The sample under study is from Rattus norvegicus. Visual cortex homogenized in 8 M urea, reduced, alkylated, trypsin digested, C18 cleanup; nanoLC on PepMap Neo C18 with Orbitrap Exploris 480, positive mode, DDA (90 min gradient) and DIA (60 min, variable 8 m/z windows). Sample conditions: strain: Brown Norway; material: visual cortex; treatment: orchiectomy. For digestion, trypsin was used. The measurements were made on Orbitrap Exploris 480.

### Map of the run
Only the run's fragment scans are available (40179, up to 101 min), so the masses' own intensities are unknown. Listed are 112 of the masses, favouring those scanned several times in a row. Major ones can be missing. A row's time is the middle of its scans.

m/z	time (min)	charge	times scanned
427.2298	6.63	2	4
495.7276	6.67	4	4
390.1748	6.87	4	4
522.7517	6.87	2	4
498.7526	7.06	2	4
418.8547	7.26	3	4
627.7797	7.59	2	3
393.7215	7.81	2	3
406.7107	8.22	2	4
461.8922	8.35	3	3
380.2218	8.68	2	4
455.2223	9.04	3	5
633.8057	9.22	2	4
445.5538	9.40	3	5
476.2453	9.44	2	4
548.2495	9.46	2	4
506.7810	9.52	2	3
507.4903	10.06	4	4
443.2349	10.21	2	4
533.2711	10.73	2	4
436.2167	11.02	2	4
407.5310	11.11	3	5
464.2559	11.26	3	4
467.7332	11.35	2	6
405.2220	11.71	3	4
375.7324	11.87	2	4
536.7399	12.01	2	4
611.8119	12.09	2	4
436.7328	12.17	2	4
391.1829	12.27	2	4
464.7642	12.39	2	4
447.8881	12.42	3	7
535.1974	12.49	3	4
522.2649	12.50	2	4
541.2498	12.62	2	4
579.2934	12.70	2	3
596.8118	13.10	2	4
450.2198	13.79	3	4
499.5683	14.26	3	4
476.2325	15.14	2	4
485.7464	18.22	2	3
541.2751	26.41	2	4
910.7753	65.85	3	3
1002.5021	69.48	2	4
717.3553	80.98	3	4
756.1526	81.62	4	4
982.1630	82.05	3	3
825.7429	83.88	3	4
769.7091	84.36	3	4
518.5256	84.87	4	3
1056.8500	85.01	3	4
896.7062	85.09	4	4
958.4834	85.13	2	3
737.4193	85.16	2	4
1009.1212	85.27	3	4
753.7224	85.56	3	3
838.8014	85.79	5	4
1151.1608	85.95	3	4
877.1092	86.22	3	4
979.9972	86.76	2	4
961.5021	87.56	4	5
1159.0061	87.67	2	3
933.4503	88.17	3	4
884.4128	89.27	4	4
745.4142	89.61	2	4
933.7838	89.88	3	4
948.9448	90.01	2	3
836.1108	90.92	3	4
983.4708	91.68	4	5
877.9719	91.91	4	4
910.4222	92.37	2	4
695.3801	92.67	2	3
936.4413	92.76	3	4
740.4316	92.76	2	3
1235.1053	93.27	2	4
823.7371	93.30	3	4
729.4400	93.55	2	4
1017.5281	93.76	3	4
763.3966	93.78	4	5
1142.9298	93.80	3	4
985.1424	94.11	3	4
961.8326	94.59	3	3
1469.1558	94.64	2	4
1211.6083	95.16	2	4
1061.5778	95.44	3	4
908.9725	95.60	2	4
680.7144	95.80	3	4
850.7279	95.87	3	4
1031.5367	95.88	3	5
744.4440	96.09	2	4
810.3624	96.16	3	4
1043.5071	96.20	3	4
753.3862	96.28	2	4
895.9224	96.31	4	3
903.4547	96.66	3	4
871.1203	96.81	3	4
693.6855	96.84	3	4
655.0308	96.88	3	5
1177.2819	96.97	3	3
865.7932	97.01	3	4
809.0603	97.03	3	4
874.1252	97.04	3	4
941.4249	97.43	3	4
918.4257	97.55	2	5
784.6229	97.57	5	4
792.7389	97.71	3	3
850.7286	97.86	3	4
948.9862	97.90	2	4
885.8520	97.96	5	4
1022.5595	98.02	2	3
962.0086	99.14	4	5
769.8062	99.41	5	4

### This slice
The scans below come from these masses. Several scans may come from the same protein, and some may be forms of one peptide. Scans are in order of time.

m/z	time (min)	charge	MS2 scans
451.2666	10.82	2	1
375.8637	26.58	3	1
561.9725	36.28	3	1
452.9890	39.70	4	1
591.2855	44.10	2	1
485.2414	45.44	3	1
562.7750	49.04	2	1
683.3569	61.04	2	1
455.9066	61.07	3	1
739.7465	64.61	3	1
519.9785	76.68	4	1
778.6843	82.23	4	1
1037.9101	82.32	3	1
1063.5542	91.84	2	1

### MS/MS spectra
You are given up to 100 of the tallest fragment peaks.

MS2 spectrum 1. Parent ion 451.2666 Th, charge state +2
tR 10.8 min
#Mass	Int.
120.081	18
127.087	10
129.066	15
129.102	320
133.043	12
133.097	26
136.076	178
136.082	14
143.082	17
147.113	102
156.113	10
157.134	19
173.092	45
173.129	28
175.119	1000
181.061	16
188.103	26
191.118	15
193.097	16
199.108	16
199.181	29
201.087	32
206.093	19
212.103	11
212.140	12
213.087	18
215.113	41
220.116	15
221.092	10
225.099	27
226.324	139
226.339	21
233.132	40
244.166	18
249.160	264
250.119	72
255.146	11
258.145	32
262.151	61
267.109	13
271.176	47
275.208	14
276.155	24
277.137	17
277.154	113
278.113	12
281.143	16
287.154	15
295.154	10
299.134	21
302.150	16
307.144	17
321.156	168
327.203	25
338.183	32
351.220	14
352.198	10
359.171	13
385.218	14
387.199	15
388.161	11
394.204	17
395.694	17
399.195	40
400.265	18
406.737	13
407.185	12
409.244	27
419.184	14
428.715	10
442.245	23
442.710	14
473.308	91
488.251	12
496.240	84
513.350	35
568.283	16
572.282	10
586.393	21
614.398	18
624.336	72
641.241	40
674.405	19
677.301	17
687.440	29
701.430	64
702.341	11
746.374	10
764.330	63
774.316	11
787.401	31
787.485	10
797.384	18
Suggested sequence: unknown

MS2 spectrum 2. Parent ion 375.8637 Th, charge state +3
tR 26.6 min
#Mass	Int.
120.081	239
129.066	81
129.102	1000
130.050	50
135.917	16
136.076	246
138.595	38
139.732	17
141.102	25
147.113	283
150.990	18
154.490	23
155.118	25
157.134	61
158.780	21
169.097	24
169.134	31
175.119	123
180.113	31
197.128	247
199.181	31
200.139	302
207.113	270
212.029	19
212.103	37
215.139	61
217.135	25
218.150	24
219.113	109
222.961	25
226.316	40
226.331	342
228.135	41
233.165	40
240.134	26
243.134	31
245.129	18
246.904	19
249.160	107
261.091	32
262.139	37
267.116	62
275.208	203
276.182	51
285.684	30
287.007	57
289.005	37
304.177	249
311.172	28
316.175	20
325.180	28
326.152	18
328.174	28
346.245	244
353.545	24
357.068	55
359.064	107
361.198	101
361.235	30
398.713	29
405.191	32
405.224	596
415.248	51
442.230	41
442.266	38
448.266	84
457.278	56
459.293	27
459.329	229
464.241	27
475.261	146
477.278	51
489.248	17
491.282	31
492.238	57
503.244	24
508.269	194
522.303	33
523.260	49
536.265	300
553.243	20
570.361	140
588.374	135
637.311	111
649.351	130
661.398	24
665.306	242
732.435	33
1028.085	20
Suggested sequence: EISFGTTKDK
Confidence: 0.90
Lower-ranked matches: -
Peak assignments: 120.081 is immonium F, 129.102 is y1-H2O, 147.113 is y1, 215.139 is a2, 243.134 is b2, 262.139 is y2, 316.175 is y6-H2O 2+, 325.180 is y6 2+, 398.713 is y7 2+, 442.230 is y8 2+, 491.282 is y4, 649.351 is y6
Likely also present: RFTMELAKK [z=3] - 275.208 is y2, 304.177 is b2, 346.245 is y3, 405.224 is b3, 459.329 is y4, 536.265 is b4, 588.374 is y5, 665.306 is b5

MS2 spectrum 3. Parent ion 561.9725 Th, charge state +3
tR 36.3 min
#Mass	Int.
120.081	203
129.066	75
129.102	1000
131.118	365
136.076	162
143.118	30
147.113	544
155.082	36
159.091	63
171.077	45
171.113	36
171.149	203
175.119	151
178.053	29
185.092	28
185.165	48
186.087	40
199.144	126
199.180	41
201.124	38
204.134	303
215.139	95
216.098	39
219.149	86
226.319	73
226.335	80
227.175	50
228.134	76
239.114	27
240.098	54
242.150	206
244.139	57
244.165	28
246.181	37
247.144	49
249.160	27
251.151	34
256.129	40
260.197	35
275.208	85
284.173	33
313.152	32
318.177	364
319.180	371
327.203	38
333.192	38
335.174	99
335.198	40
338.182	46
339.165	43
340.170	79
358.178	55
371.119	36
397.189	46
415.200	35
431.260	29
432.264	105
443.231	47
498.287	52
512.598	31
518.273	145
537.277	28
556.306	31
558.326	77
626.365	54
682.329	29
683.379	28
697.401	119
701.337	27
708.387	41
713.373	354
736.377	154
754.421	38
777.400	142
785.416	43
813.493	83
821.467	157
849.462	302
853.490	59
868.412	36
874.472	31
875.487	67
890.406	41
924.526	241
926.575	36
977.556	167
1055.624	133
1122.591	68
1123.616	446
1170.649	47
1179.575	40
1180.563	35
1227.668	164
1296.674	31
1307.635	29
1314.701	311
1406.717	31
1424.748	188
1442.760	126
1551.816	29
Suggested sequence: LQQSGDELVRPGASVK
Confidence: 0.99
Lower-ranked matches: -
Peak assignments: 129.102 is y1-H2O, 147.113 is y1, 216.098 is internal GAS, 242.150 is b2, 246.181 is y2, 313.152 is internal PGAS, 558.326 is y6, 697.401 is y7-NH3, 713.373 is y14-NH3 2+, 777.400 is y15-NH3 2+, 813.493 is y8, 926.575 is y9, 1055.624 is y10, 1170.649 is y11, 1227.668 is y12, 1314.701 is y13, 1424.748 is y14-H2O, 1442.760 is y14

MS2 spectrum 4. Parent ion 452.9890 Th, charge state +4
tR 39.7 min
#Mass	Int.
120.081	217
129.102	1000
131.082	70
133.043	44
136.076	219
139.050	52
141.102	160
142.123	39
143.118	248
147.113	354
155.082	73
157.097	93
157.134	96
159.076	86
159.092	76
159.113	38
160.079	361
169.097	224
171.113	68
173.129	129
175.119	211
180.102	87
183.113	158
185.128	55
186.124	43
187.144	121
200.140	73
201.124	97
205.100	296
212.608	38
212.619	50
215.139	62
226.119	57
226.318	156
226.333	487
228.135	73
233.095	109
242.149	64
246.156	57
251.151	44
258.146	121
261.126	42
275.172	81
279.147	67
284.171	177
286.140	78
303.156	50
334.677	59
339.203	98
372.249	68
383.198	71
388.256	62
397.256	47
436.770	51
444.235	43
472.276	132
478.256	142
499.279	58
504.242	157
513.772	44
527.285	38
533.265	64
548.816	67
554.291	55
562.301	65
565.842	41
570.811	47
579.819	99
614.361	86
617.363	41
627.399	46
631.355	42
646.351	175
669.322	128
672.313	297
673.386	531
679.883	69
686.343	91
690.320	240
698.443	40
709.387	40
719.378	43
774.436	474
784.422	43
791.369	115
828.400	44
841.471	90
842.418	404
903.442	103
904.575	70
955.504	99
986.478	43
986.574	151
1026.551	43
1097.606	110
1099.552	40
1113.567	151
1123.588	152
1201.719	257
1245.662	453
Suggested sequence: QVKESNPALGIDC(cam)LHK
Confidence: 0.99
Lower-ranked matches: -
Peak assignments: 129.102 is y1-H2O, 133.043 is immonium C(cam), 147.113 is y1, 200.140 is a2, 228.135 is b2, 279.147 is y4 2+, 284.171 is y2, 339.203 is b3-NH3, 383.198 is b7-H2O 2+, 397.256 is y3, 478.256 is y8 2+, 513.772 is y9 2+, 554.291 is b5-H2O, 562.301 is y10 2+, 669.322 is b6-NH3, 672.313 is y5, 686.343 is b6, 842.418 is y7, 955.504 is y8, 1123.588 is y10

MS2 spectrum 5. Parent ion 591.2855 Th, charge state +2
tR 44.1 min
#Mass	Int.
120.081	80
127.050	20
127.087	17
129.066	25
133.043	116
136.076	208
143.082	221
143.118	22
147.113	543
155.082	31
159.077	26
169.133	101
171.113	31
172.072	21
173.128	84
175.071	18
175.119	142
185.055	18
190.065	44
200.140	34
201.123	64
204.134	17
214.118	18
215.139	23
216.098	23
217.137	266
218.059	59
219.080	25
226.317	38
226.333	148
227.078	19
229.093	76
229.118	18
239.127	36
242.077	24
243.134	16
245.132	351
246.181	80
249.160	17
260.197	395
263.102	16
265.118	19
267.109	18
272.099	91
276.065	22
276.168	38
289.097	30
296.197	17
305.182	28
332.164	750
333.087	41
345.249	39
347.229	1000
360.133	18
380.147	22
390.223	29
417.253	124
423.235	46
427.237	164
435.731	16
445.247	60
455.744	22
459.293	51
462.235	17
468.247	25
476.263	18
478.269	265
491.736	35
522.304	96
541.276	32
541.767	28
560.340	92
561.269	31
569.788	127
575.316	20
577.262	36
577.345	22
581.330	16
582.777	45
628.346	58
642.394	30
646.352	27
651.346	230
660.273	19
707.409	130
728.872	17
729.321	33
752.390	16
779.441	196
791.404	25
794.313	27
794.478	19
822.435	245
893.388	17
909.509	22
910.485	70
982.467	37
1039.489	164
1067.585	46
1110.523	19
Suggested sequence: AAGC(cam)DFTNVVK
Confidence: 0.99
Lower-ranked matches: -
Peak assignments: 120.081 is immonium F, 133.043 is immonium C(cam), 143.082 is b2, 147.113 is y1, 246.181 is y2, 289.097 is internal AGC(cam), 333.087 is internal GC(cam)D, 345.249 is y3, 360.133 is b4, 459.293 is y4, 462.235 is internal FTNV, 491.736 is y8 2+, 560.340 is y5, 582.777 is precursor-NH3 2+, 707.409 is y6, 822.435 is y7, 982.467 is y8, 1039.489 is y9, 1110.523 is y10

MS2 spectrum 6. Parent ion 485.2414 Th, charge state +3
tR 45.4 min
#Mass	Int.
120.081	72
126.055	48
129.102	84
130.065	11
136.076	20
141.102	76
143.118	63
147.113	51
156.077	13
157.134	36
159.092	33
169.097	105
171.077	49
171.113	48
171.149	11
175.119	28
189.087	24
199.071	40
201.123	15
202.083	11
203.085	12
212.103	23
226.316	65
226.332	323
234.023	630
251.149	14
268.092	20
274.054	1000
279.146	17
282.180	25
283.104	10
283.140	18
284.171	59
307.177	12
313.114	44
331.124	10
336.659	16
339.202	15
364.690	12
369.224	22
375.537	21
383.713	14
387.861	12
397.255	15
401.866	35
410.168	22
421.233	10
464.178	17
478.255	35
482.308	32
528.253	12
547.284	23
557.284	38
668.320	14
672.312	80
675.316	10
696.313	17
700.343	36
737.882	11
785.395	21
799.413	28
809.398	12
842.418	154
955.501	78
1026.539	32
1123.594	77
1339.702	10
Against scan 4, this peptide measures about 355.22 Da lighter. Shared peaks include scan 4's y2, y3, y4 2+, y5, y7, y8, y8 2+ and y10. Shifted by that mass: that scan's b6 to 331.124 (b3 here).
Suggested sequence: ESNPALGIDC(cam)LHK
Confidence: 0.99
Lower-ranked matches: -
Peak assignments: 129.102 is y1-H2O, 147.113 is y1, 189.087 is a2, 199.071 is b2-H2O, 279.146 is y4 2+, 282.180 is internal PAL, 283.140 is internal NPA, 284.171 is y2, 313.114 is b3-H2O, 331.124 is b3, 336.659 is y5 2+, 339.202 is internal PALG, 397.255 is y3, 410.168 is b4-H2O, 478.255 is y8 2+, 557.284 is y4, 672.312 is y5, 785.395 is y6, 842.418 is y7, 955.501 is y8, 1026.539 is y9, 1123.594 is y10

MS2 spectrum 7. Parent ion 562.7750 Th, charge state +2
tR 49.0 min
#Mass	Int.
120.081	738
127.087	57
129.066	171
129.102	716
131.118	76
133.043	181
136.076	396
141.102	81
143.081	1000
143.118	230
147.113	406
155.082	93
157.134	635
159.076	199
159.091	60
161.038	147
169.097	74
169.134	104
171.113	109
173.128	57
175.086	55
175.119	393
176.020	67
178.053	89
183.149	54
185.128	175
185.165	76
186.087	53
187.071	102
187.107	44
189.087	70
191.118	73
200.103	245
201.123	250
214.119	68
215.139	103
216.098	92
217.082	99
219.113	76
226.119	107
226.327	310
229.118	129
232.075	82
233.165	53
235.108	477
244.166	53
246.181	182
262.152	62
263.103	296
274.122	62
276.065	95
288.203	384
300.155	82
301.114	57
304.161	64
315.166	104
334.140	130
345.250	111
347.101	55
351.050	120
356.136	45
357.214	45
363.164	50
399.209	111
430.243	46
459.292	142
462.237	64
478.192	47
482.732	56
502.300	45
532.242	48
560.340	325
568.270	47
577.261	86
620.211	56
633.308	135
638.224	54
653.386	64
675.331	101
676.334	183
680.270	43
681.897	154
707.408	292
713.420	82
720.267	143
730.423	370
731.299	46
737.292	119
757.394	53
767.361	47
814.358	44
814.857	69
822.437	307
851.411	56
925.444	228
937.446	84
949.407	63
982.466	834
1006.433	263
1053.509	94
Compared with scan 5, the neutral mass is about 57.02 Da lighter. Shared peaks include that scan's b2, y1, y2, y3, y4, y5, y6 and y7. Shifted by that mass: that scan's y8 to 925.444, y9 to 982.466, y10 to 1053.509.
Suggested sequence: AAGCDFTNVVK
Confidence: 0.99
Lower-ranked matches: -
Peak assignments: 120.081 is immonium F, 129.102 is y1-H2O, 143.081 is b2, 147.113 is y1, 200.103 is b3, 232.075 is internal AGC, 246.181 is y2, 276.065 is internal GCD, 315.166 is internal TNV, 345.250 is y3, 347.101 is internal AGCD, 363.164 is internal FTN, 459.292 is y4, 462.237 is internal FTNV, 478.192 is internal DFTN, 482.732 is y9-H2O 2+, 560.340 is y5, 707.408 is y6, 822.437 is y7, 925.444 is y8, 982.466 is y9, 1053.509 is y10

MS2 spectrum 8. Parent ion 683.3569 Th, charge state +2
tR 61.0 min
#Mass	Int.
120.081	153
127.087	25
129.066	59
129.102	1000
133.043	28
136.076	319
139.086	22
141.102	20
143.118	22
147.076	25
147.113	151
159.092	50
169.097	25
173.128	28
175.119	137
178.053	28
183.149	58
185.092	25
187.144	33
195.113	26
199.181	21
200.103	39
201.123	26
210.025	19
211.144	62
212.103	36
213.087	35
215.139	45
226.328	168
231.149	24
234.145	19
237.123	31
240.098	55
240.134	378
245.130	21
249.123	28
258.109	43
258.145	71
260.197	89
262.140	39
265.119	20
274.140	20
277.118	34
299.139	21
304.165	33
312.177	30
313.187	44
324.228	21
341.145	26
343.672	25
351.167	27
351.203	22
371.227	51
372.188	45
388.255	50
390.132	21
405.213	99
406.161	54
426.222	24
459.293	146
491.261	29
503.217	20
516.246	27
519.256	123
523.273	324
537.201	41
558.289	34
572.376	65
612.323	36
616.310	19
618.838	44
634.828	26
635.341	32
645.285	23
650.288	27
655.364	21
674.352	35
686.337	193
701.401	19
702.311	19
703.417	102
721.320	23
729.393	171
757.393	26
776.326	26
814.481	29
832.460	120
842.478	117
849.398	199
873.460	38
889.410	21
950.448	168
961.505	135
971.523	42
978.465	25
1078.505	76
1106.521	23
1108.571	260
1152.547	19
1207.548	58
Suggested sequence: EKFEEMIAQIK
Confidence: 0.99
Lower-ranked matches: -
Peak assignments: 120.081 is immonium F, 129.102 is y1-H2O, 147.113 is y1, 240.134 is b2-H2O, 258.145 is b2, 260.197 is y2, 313.187 is internal IAQ, 371.227 is y3-NH3, 388.255 is y3, 390.132 is internal EEM, 405.213 is b3, 406.161 is internal FEE, 459.293 is y4, 503.217 is internal EEMI, 516.246 is b4-H2O, 537.201 is internal FEEM, 572.376 is y5, 618.838 is y10 2+, 645.285 is b5-H2O, 674.352 is precursor-H2O 2+, 703.417 is y6, 776.326 is b6-H2O, 832.460 is y7, 889.410 is b7-H2O, 961.505 is y8, 978.465 is b8, 1106.521 is b9, 1108.571 is y9

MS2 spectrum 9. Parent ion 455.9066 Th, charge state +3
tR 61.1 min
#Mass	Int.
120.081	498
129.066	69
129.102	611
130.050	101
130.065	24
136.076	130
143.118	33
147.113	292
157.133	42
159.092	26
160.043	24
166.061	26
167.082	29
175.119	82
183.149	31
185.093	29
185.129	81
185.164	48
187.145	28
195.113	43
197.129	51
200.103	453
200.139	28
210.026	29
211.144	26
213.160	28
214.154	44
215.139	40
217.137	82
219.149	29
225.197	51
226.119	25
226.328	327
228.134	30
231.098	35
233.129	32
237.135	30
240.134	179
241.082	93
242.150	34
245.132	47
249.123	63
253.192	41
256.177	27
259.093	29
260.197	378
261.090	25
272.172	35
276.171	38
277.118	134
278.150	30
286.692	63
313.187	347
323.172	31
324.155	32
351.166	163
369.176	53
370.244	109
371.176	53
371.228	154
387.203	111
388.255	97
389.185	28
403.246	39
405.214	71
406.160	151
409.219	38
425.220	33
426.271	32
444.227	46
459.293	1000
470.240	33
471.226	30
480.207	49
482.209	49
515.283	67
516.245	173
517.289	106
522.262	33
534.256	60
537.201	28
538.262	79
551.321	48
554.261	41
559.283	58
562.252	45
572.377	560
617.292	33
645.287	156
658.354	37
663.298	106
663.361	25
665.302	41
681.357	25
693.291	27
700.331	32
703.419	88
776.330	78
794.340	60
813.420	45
Same neutral mass as scan 8, at another charge and at about the same time. Recurring here: that scan's b3, y1, y2, y3, y4, y5 and y6.
Suggested sequence: EKFEEMIAQIK
Confidence: 0.99
Lower-ranked matches: -
Peak assignments: 120.081 is immonium F, 129.102 is y1-H2O, 147.113 is y1, 157.133 is internal IA-CO, 185.129 is internal IA, 200.103 is internal AQ, 214.154 is internal QI-CO, 217.137 is internal MI-CO, 231.098 is internal EE-CO, 240.134 is b2-H2O, 241.082 is internal EE-H2O, 242.150 is internal QI, 245.132 is internal MI, 249.123 is internal FE-CO, 259.093 is internal EE, 260.197 is y2, 261.090 is internal EM, 276.171 is internal KF, 277.118 is internal FE, 286.692 is y5 2+, 313.187 is internal IAQ, 370.244 is y3-H2O, 371.228 is y3-NH3, 387.203 is b3-H2O, 388.255 is y3, 405.214 is b3, 406.160 is internal FEE, 426.271 is internal IAQI, 444.227 is internal MIAQ, 459.293 is y4, 516.245 is b4-H2O, 534.256 is b4, 537.201 is internal FEEM, 572.377 is y5, 645.287 is b5-H2O, 663.298 is b5, 703.419 is y6, 776.330 is b6-H2O, 794.340 is b6

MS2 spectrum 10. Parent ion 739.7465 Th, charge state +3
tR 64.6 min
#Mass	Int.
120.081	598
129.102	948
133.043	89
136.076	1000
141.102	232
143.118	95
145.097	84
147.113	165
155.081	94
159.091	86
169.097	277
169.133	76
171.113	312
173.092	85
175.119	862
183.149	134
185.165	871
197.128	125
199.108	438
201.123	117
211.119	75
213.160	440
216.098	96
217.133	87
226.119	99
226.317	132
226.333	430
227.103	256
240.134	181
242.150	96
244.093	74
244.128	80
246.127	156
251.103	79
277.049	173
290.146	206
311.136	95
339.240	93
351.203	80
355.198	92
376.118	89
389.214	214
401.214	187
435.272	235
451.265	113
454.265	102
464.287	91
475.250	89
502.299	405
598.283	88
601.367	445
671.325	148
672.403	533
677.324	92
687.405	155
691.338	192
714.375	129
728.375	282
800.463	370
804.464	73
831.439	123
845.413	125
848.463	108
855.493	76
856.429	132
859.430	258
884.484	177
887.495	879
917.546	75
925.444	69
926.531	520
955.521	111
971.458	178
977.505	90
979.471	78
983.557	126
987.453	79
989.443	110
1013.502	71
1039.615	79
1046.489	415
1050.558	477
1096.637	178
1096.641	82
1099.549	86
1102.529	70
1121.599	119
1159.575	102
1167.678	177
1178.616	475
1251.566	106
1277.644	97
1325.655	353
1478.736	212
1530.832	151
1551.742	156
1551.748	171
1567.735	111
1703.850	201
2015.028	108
Suggested sequence: VISTSKAPAAIGAYSQAVLVDR
Confidence: 0.99
Lower-ranked matches: -
Peak assignments: 136.076 is immonium Y, 141.102 is internal AP-CO, 143.118 is internal IG-CO, 169.097 is internal AP, 171.113 is internal IG, 175.119 is y1, 185.165 is a2, 201.123 is internal IS, 213.160 is b2, 216.098 is internal SQ, 240.134 is internal APA, 242.150 is internal AIG, 251.103 is internal YS, 290.146 is y2, 389.214 is y3, 502.299 is y4, 601.367 is y5, 672.403 is y6, 687.405 is b7, 800.463 is y7, 855.493 is b9, 887.495 is y8, 926.531 is b10, 1039.615 is b11, 1050.558 is y9, 1096.637 is b12, 1121.599 is y10, 1167.678 is b13, 1178.616 is y11, 1530.832 is y15

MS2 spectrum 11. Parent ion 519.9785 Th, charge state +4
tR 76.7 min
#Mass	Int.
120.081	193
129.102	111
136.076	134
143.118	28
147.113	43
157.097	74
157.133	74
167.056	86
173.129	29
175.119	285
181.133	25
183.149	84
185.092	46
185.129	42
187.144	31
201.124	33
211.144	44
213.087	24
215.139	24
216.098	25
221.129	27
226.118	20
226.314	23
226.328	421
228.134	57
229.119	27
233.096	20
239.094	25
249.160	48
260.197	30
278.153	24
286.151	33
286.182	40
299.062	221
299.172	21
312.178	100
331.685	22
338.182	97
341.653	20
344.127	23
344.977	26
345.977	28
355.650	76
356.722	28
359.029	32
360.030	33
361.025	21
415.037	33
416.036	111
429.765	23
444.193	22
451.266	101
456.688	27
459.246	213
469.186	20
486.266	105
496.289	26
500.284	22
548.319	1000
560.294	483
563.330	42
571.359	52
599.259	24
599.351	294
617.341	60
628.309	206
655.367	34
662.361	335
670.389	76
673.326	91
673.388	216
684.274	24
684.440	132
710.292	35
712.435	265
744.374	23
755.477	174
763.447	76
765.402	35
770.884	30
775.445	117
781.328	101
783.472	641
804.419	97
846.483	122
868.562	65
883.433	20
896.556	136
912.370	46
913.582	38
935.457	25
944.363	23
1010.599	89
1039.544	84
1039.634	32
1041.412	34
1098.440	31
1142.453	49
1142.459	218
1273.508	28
Suggested sequence: PSQMEHAMETMMLTFHR
Confidence: 0.90
Lower-ranked matches: -
Peak assignments: 120.081 is immonium F, 157.097 is a2, 175.119 is y1, 185.092 is b2, 312.178 is y2, 355.650 is b6 2+, 444.193 is b4, 456.688 is b8 2+, 459.246 is y3, 469.186 is internal MEHA, 560.294 is y4, 655.367 is y5-H2O, 710.292 is b6, 781.328 is b7, 804.419 is y6, 912.370 is b8, 935.457 is y7, 1041.412 is b9, 1142.459 is b10, 1273.508 is b11
Likely also present: TIRDIIALNPLYR [z=3] - 215.139 is b2, 338.182 is y2, 451.266 is y3, 486.266 is b4, 548.319 is y4, 599.351 is b5, 662.361 is y5, 712.435 is b6, 775.445 is y6, 783.472 is b7, 846.483 is y7, 896.556 is b8, 1010.599 is b9

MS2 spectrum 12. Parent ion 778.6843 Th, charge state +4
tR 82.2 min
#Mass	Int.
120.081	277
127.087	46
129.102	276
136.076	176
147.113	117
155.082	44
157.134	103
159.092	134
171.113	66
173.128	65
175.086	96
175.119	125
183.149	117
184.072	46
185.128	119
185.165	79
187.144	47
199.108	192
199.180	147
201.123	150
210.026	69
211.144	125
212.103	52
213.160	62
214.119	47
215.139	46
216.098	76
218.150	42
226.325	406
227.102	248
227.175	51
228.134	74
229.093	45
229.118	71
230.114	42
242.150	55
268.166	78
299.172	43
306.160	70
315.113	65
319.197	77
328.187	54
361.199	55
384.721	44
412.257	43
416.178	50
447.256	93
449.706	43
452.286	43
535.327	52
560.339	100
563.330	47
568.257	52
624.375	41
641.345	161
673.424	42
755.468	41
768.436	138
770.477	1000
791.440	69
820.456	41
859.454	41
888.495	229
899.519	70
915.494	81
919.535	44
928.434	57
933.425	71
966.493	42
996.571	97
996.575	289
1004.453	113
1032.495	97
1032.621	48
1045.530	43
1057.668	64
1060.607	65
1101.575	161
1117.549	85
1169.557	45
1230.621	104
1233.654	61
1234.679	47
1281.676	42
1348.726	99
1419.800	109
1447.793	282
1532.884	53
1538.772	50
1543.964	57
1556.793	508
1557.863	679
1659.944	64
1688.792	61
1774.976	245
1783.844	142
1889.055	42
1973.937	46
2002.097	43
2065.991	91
Suggested sequence: IAIQHLDKISDNVLVDINNPEPLIQTAK
Confidence: 0.99
Lower-ranked matches: -
Peak assignments: 129.102 is y1-H2O, 147.113 is y1, 157.134 is a2, 185.128 is b2, 201.123 is y2-NH3, 218.150 is y2, 319.197 is y3, 328.187 is internal LVD, 416.178 is internal SDNV, 447.256 is y4, 452.286 is internal PLIQ, 560.339 is y5, 563.330 is b5, 624.375 is internal PLIQTA, 673.424 is y6, 770.477 is y7, 791.440 is b7, 899.519 is y8, 919.535 is b8, 996.571 is y9, 1032.621 is b9, 1234.679 is b11, 1348.726 is b12, 1419.800 is a13, 1447.793 is b13, 1659.944 is b15, 1774.976 is b16, 2002.097 is b18

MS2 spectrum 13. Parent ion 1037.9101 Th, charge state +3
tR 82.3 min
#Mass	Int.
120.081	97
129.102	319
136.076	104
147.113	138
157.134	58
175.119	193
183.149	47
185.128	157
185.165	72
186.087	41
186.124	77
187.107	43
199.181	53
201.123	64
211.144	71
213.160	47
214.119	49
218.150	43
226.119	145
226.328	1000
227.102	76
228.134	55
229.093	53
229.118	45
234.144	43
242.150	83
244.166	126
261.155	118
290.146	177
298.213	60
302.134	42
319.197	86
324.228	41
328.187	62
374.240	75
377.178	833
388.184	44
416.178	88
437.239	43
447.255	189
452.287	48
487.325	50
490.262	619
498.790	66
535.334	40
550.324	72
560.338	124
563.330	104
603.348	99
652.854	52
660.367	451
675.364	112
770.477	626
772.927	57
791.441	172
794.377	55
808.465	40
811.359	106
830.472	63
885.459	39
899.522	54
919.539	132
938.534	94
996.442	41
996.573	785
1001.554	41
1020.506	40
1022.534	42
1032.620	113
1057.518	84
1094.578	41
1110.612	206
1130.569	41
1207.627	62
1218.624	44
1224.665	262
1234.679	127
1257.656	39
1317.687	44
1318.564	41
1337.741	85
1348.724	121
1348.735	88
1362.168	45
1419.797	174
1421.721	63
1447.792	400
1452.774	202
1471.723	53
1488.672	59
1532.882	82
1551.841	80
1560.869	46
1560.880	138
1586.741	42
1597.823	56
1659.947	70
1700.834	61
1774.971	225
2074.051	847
The same neutral mass as scan 12, at another charge and at about the same time. The peaks in common include scan 12's y1, y2, y3, y4, y5, y7, y8 and y9.
Suggested sequence: IAIQHLDKISDNVLVDINNPEPLIQTAK
Confidence: 0.99
Lower-ranked matches: -
Peak assignments: 129.102 is y1-H2O, 147.113 is y1, 157.134 is a2, 183.149 is internal PL-CO, 185.128 is b2, 185.165 is internal VL-CO, 186.124 is internal NV-CO, 201.123 is y2-NH3, 211.144 is internal PL, 213.160 is internal VL, 214.119 is internal NV, 218.150 is y2, 227.102 is internal PE, 228.134 is internal IN, 229.093 is internal NN, 229.118 is internal LD, 242.150 is internal IQ, 298.213 is b3, 319.197 is y3, 324.228 is internal PLI, 328.187 is internal LVD, 416.178 is internal SDNV, 437.239 is internal PEPL, 447.255 is y4, 452.287 is internal PLIQ, 498.790 is y9 2+, 535.334 is a5, 550.324 is internal PEPLI, 560.338 is y5, 563.330 is b5, 660.367 is y12-H2O 2+, 770.477 is y7, 791.441 is b7, 830.472 is b15 2+, 899.522 is y8, 919.539 is b8, 996.573 is y9, 1001.554 is b18 2+, 1032.620 is b9, 1110.612 is y10, 1207.627 is y11-NH3, 1224.665 is y11, 1234.679 is b11, 1337.741 is y12, 1348.724 is b12, 1419.797 is a13, 1447.792 is b13, 1452.774 is y13, 1532.882 is a14, 1551.841 is y14, 1560.880 is b14, 1659.947 is b15, 1774.971 is b16

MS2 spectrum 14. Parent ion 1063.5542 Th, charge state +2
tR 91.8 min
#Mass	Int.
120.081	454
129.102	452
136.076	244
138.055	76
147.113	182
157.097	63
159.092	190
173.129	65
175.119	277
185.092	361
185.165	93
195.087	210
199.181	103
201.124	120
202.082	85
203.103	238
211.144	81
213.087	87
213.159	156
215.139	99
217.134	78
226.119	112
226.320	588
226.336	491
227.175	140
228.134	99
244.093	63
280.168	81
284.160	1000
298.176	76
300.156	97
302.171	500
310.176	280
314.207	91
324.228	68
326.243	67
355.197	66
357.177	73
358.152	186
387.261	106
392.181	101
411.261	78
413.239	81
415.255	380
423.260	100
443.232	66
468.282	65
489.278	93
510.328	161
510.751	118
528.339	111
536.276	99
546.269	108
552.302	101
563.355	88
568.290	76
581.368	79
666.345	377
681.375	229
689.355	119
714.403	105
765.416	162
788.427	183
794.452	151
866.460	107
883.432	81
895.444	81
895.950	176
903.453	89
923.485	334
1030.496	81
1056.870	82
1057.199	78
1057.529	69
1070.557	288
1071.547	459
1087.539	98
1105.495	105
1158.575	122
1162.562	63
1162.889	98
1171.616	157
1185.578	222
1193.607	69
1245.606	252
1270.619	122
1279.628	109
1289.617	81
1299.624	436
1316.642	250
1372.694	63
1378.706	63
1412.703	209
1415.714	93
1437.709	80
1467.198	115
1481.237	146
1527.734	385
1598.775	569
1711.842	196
Suggested sequence: TTVLLADINDFGTVNEIYK
Confidence: 0.99
Lower-ranked matches: -
Peak assignments: 120.081 is immonium F, 129.102 is y1-H2O, 136.076 is immonium Y, 147.113 is y1, 173.129 is internal TV-CO, 185.092 is b2-H2O, 185.165 is internal VL-CO, 199.181 is internal LL-CO, 201.124 is internal TV, 203.103 is b2, 213.159 is internal VL, 227.175 is internal LL, 228.134 is internal IN, 244.093 is internal NE, 284.160 is b3-H2O, 300.156 is internal LAD, 302.171 is b3, 310.176 is y2, 314.207 is internal TVL, 326.243 is internal VLL, 357.177 is internal NEI, 387.261 is a4, 413.239 is internal LLAD, 415.255 is b4, 423.260 is y3, 510.328 is b5-H2O, 528.339 is b5, 552.302 is y4, 581.368 is b6-H2O, 666.345 is y5, 714.403 is b7, 765.416 is y6, 866.460 is y7, 923.485 is y8, 1070.557 is y9, 1185.578 is y10, 1299.624 is y11, 1412.703 is y12, 1527.734 is y13, 1598.775 is y14, 1711.842 is y15

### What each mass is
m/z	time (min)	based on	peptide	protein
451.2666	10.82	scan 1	no label	-
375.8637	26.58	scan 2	EISFGTTKDK	Cct5
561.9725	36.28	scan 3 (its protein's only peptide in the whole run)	LQQSGDELVRPGASVK	Ig-like domain-containing protein (A0ABK0LPY2) (rests on one peptide)
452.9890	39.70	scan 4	QVKESNPALGIDC(cam)LHK	Cct5
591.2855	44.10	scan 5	AAGC(cam)DFTNVVK	Rida
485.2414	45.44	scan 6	ESNPALGIDC(cam)LHK	Cct5
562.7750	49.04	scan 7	AAGCDFTNVVK	Rida
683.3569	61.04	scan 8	EKFEEMIAQIK	Cct5
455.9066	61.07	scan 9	EKFEEMIAQIK	Cct5
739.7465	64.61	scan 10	VISTSKAPAAIGAYSQAVLVDR	Rida
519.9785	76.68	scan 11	PSQMEHAMETMMLTFHR	-
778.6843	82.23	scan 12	IAIQHLDKISDNVLVDINNPEPLIQTAK	Cct5
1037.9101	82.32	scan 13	IAIQHLDKISDNVLVDINNPEPLIQTAK	Cct5
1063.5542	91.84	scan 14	TTVLLADINDFGTVNEIYK	Rida

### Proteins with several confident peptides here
- Scans 2, 4, 6, 8, 9, 12 and 13: 5 peptides of T-complex protein 1 subunit epsilon (Cct5, Q68FQ0). These scans cover residues 143-170, 283-293, 361-370 and 481-496 of its 541 residues.
- Scans 5, 7, 10 and 14: 3 peptides of 2-iminobutanoate/2-iminopropanoate deaminase (Rida, P52759). These scans cover residues 8-29 and 68-97 of its 137 residues.